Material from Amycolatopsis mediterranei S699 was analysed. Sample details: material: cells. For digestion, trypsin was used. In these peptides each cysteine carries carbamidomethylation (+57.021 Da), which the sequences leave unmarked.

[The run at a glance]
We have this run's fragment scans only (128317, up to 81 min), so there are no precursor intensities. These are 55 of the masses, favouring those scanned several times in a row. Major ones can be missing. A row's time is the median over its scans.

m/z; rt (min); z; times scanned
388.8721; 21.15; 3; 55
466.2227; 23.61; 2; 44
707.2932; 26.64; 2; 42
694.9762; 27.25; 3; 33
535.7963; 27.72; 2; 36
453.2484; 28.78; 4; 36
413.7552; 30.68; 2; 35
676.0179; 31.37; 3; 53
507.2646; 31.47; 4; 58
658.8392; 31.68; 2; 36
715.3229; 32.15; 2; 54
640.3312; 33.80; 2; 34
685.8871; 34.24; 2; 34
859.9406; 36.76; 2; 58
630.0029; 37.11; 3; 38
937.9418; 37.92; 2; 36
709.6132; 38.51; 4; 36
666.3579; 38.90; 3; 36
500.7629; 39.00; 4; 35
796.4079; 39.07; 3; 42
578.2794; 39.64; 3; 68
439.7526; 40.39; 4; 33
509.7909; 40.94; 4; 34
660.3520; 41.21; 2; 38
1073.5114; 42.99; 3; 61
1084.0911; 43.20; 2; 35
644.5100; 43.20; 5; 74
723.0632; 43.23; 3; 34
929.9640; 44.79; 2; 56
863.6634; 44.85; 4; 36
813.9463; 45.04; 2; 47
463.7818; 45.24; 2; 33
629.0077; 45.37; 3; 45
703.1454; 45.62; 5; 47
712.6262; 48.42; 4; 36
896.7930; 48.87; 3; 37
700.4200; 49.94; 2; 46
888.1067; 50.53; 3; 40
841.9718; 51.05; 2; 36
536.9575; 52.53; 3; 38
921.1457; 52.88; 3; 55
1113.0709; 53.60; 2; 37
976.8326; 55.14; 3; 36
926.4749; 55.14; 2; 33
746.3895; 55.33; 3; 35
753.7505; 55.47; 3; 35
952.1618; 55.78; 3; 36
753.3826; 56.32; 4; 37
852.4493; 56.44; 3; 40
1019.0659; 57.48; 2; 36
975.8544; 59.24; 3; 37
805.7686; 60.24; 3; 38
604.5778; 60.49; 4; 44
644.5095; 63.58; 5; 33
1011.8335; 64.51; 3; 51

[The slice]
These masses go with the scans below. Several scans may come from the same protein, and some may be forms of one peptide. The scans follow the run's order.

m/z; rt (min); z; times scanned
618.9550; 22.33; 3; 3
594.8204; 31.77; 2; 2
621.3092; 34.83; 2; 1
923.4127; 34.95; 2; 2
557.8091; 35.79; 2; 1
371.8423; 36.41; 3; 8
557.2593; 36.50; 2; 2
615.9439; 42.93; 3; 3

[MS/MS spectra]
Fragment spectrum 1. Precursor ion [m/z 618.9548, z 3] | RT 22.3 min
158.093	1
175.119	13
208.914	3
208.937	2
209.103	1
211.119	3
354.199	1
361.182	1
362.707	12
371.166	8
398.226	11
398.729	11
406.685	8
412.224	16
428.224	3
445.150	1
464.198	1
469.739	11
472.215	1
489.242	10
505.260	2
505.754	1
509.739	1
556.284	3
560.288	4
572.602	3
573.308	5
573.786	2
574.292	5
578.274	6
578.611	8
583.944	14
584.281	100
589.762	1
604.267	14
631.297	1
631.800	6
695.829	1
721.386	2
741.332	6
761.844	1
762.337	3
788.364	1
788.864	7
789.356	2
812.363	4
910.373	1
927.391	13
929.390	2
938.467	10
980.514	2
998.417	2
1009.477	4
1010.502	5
Annotated peaks: no ion series assigned
Proposed peptides: no confident match

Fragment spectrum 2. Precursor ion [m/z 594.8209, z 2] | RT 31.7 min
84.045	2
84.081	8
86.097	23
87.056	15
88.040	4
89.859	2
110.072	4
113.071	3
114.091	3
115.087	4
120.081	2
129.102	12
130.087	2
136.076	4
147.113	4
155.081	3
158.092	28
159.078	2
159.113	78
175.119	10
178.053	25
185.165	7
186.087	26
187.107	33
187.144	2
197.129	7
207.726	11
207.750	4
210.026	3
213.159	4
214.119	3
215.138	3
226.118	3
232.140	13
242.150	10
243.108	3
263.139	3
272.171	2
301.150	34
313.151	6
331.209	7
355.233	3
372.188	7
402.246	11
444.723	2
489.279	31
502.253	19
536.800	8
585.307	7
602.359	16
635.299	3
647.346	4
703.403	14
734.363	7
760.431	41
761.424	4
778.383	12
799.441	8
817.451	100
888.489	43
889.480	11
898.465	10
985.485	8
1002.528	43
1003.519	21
Annotated peaks: imm(L/I) 86.097 | imm(N) 87.056 | y1-NH3 158.092 | internal-GT 159.078 | a2 159.113 | y1 175.119 | internal-NA 186.087 | b2 187.107 | internal-TL-CO 187.144 | internal-TL-H2O 197.129 | internal-VN 214.119 | internal-TL 215.138 | y2 232.140 | internal-NAG 243.108 | b3 301.150 | y3 331.209 | b4 372.188 | y4 402.246 | y5 489.279 | y6 602.359 | y7 703.403 | y8 760.431 | y9-H2O 799.441 | y9 817.451 | y10 888.489 | y11 1002.528
Proposed peptides: {"SVNAGGTLSAVGR": "99%"}

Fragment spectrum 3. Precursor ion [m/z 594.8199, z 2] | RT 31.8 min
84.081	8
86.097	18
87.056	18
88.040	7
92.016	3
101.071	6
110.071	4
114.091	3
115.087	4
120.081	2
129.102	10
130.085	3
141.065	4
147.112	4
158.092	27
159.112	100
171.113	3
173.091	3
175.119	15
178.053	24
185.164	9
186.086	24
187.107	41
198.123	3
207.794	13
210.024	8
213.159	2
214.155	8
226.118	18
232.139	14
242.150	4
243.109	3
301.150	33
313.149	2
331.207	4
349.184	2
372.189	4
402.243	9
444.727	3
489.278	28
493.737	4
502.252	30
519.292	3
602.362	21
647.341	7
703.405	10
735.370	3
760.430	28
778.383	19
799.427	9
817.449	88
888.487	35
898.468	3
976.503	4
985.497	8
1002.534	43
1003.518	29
The same precursor as scan 2 and at about the same time. Shared peaks include scan 2's y4, y5, y6, y7, y8, y9, y10 and y11.
Annotated peaks: imm(L/I) 86.097 | imm(N) 87.056 | y1-NH3 158.092 | a2 159.112 | internal-AV 171.113 | y1 175.119 | internal-NA 186.086 | b2 187.107 | y2 232.139 | internal-NAG 243.109 | b3 301.150 | y3 331.207 | b4 372.189 | y4 402.243 | y5 489.278 | y6 602.362 | y7 703.405 | y8 760.430 | y9 817.449 | y10 888.487 | y11-NH3 985.497 | y11 1002.534
Proposed peptides: {"SVNAGGTLSAVGR": "99%"}

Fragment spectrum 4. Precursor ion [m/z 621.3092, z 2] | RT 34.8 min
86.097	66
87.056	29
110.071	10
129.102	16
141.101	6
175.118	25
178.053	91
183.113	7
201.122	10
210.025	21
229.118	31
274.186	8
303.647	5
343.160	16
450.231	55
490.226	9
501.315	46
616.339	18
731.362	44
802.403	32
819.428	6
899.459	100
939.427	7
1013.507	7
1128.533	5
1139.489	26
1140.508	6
Annotated peaks: imm(L/I) 86.097 | imm(N) 87.056 | y1 175.118 | a2 201.122 | b2 229.118 | y2 274.186 | b3 343.160 | y9++ 450.231 | y5 501.315 | y6 616.339 | y7 731.362 | y8 802.403 | y9 899.459 | y10 1013.507 | y11 1128.533
Proposed peptides: {"LDNPADDGGLVR": "99%"}

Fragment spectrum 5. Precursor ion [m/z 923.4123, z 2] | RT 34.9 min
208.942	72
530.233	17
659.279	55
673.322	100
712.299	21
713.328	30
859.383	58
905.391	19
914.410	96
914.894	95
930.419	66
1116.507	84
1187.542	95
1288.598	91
Annotated peaks: b6 659.279 | y7 673.322 | b7-H2O 712.299 | y14++ 713.328 | y9 859.383 | prec-H2O++ 914.410 | prec-NH3++ 914.894 | y10 930.419 | y11 1116.507 | y12 1187.542 | y13 1288.598
Proposed peptides: {"EGSFHTAWAADGRPESGA": "90%"}

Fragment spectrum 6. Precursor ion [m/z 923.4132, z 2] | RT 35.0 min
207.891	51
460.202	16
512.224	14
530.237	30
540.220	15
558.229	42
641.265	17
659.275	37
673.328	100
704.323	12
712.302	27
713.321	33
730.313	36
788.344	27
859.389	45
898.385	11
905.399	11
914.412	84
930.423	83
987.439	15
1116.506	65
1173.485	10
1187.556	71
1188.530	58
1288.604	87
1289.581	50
The same precursor as scan 5 and at about the same time. The peaks in common include scan 5's b6, y7, y9, y10, y11, y12, y13 and y14++.
Annotated peaks: y5 460.202 | a5 530.237 | b5-H2O 540.220 | b5 558.229 | b6-H2O 641.265 | b6 659.275 | y7 673.328 | y14-H2O++ 704.323 | b7-H2O 712.302 | y14++ 713.321 | b7 730.313 | y8 788.344 | y9 859.389 | b8-H2O 898.385 | prec-H2O++ 914.412 | y10 930.423 | b9 987.439 | y11 1116.506 | b11 1173.485 | y12 1187.556 | y13 1288.604
Proposed peptides: {"EGSFHTAWAADGRPESGA": "99%"}

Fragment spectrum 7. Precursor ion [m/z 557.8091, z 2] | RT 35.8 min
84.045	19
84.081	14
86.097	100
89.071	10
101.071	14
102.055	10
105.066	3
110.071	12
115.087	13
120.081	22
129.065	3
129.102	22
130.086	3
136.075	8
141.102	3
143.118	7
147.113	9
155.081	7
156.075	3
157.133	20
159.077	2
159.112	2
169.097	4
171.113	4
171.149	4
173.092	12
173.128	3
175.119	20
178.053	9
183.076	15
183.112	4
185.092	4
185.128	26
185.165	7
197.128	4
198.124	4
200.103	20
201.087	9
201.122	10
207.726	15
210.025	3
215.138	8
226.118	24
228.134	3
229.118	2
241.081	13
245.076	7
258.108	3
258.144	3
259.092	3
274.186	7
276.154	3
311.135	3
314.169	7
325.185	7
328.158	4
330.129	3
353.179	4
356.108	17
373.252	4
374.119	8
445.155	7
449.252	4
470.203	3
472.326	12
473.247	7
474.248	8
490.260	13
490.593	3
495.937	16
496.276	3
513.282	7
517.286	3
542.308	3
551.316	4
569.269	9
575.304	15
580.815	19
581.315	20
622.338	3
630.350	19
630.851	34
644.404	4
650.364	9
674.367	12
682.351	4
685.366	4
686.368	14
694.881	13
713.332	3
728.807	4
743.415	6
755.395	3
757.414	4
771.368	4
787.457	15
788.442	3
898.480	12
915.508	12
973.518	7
Annotated peaks: imm(E-H2O) 84.045 | imm(K-NH3) 84.081 | imm(L/I) 86.097 | imm(Q) 101.071 | imm(E) 102.055 | y1-H2O 129.102 | y1-NH3 130.086 | y1 147.113 | b2-NH3 183.076 | b2 200.103 | y2-H2O 258.144 | y2 276.154 | b3-NH3 311.135 | b3 328.158 | y8-H2O++ 449.252 | y9-H2O++ 513.282 | y5 575.304 | y6 674.367 | y7 787.457 | y8-NH3 898.480 | y8 915.508
Proposed peptides: {"AQQLVADLEK": "99%"}

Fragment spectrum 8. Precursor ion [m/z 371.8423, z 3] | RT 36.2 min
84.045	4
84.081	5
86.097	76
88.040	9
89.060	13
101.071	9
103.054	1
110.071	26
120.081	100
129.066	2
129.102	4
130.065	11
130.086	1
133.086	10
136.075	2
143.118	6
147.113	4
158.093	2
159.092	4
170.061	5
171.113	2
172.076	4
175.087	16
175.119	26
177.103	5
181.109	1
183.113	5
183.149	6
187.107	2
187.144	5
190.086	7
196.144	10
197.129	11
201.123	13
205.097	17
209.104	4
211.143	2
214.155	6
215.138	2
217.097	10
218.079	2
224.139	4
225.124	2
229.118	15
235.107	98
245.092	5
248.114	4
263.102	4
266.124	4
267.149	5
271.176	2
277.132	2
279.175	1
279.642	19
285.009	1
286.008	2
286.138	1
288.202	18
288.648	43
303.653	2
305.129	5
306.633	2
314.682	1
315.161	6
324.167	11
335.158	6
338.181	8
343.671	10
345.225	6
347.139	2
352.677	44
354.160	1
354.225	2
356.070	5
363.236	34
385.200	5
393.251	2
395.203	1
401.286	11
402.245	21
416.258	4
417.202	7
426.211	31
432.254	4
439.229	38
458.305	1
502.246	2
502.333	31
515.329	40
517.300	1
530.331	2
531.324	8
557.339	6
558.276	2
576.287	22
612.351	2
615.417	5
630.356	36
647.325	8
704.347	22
Annotated peaks: a1 88.040 | internal-GA-CO 101.071 | imm(H) 110.071 | imm(F) 120.081 | internal-GA 129.066 | imm(Y) 136.075 | y1-NH3 158.093 | y1 175.119 | internal-FG-CO 177.103 | internal-AH-CO 181.109 | internal-FG 205.097 | internal-AH 209.104 | a2 235.107 | b2-H2O 245.092 | b2 263.102 | internal-GAH 266.124 | y4-H2O++ 279.642 | y4++ 288.648 | y5-H2O++ 315.161 | y5++ 324.167 | y2 338.181 | y6-H2O++ 343.671 | y6++ 352.677 | y7-H2O++ 417.202 | y7++ 426.211 | y3 439.229 | y4-H2O 558.276 | y4 576.287 | y5 647.325 | y6 704.347
Proposed peptides: {"DFFGAHTYR": "99%"}

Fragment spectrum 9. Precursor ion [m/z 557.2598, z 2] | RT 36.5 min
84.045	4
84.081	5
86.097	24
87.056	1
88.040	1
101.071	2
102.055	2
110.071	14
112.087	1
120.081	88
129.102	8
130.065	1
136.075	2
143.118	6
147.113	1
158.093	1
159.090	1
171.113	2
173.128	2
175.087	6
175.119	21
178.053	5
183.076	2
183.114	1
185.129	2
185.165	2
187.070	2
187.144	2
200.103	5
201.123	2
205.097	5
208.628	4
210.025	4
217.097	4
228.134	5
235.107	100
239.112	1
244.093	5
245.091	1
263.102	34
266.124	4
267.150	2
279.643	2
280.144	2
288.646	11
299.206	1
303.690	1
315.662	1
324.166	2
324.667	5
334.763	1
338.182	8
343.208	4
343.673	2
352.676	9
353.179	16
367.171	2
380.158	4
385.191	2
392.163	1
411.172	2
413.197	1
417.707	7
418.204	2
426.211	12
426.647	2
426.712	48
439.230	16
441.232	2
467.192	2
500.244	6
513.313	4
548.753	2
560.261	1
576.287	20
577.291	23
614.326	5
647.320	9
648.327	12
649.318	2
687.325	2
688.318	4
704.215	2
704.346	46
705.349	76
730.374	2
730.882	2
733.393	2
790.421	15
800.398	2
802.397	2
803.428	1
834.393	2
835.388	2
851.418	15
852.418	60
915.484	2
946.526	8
Same neutral mass as scan 8, at another charge and at about the same time. Recurring here: that scan's y3, y4, y4++, y5, y5++, y6, y6++ and y7++.
Annotated peaks: a1 88.040 | imm(H) 110.071 | imm(R-NH3) 112.087 | imm(F) 120.081 | imm(Y) 136.075 | y1-NH3 158.093 | y1 175.119 | internal-FG 205.097 | a2 235.107 | internal-HT 239.112 | b2-H2O 245.091 | b2 263.102 | internal-GAH 266.124 | y4-H2O++ 279.643 | y4++ 288.646 | y5++ 324.166 | y2 338.182 | y6-H2O++ 343.673 | y6++ 352.676 | internal-GAHT 367.171 | b3-H2O 392.163 | y7++ 426.211 | y3 439.230 | b4 467.192 | y4 576.287 | y5 647.320 | y6-NH3 687.325 | y6 704.346 | y7-NH3 834.393 | y7 851.418
Proposed peptides: {"DFFGAHTYR": "99%"}

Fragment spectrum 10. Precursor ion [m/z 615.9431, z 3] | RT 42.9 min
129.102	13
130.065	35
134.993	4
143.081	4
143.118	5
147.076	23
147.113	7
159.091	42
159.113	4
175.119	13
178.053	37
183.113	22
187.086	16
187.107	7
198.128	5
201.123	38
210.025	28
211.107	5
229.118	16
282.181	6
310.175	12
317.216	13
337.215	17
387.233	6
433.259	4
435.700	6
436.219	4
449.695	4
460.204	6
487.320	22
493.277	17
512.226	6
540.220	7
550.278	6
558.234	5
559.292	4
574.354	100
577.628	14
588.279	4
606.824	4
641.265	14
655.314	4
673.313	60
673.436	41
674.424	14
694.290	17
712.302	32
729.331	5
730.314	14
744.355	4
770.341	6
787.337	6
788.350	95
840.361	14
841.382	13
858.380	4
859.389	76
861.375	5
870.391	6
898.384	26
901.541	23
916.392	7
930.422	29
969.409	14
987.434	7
Same neutral mass as scan 6, at another charge, but 8 min later. Recurring here: that scan's b5, b7, b9, y5, y8, y9 and y10.
Annotated peaks: y2 147.076 | imm(W) 159.091 | b8-H2O++ 449.695 | y5 460.204 | b5-H2O 540.220 | b5 558.234 | b6-H2O 641.265 | y7-H2O 655.314 | b7-H2O 712.302 | b7 730.314 | y8-H2O 770.341 | y8 788.350 | y9-H2O 841.382 | y9 859.389 | b8-H2O 898.384 | b8 916.392 | y10 930.422 | b9-H2O 969.409 | b9 987.434
Proposed peptides: {"EGSFHTAWAADGRPESGA": "90%"}

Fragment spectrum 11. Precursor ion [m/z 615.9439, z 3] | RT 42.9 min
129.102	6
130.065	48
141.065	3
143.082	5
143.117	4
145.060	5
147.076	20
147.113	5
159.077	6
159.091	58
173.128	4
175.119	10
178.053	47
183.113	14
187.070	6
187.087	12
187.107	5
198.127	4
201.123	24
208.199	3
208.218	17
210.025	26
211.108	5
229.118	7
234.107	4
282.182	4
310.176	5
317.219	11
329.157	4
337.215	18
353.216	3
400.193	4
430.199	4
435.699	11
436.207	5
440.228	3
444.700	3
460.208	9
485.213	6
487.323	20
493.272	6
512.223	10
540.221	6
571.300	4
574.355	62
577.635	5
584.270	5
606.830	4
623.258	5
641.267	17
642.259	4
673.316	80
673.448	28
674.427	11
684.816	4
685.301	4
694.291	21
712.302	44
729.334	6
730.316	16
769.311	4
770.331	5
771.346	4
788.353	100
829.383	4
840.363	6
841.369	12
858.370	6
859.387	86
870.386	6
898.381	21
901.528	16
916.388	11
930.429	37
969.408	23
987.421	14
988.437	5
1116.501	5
Same neutral mass as scan 5, at another charge, but 8 min later. Shared peaks include that scan's y7, y9, y10 and y11.
Annotated peaks: internal-AA 143.082 | internal-GS 145.060 | y2 147.076 | a2 159.077 | imm(W) 159.091 | b2 187.070 | y3 234.107 | internal-AWA 329.157 | internal-AWAA 400.193 | y9++ 430.199 | y5 460.208 | b9-H2O++ 485.213 | b5-H2O 540.221 | b6-H2O 641.267 | y7 673.316 | b13-H2O++ 684.816 | b13-NH3++ 685.301 | b7-H2O 712.302 | b7 730.316 | y8-H2O 770.331 | y8 788.353 | y9-H2O 841.369 | y9 859.387 | b17-NH3++ 870.386 | b8-H2O 898.381 | b8 916.388 | y10 930.429 | b9-H2O 969.408 | b9 987.421 | y11 1116.501
Proposed peptides: {"EGSFHTAWAADGRPESGA": "99%"}

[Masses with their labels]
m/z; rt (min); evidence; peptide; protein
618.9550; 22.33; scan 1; unlabelled; -
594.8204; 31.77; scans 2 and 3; SVNAGGTLSAVGR; Uncharacterized protein (A0A9R0P369)
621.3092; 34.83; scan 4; LDNPADDGGLVR; Uncharacterized protein (A0A9R0P369)
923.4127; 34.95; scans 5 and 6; EGSFHTAWAADGRPESGA; 6-phosphogluconate dehydrogenase, decarboxylating (A0A9R0NQT7)
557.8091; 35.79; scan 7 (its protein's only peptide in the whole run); AQQLVADLEK; assimilatory sulfite reductase (ferredoxin) (A0A9R0P2X4) (rests on one peptide)
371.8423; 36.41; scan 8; DFFGAHTYR; 6-phosphogluconate dehydrogenase, decarboxylating (A0A9R0NQT7)
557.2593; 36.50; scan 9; DFFGAHTYR; 6-phosphogluconate dehydrogenase, decarboxylating (A0A9R0NQT7)
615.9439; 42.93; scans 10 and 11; EGSFHTAWAADGRPESGA; 6-phosphogluconate dehydrogenase, decarboxylating (A0A9R0NQT7)

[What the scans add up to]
- Scans 2, 3 and 4: 2 peptides of Uncharacterized protein (RAM_35040, A0A9R0P369). These scans cover residues 20-32 and 226-237 of its 958 residues.
- Scans 5, 6, 8, 9, 10 and 11: 2 peptides of 6-phosphogluconate dehydrogenase, decarboxylating (RAM_02020, A0A9R0NQT7). These scans cover residues 449-457 and 462-479 of its 479 residues.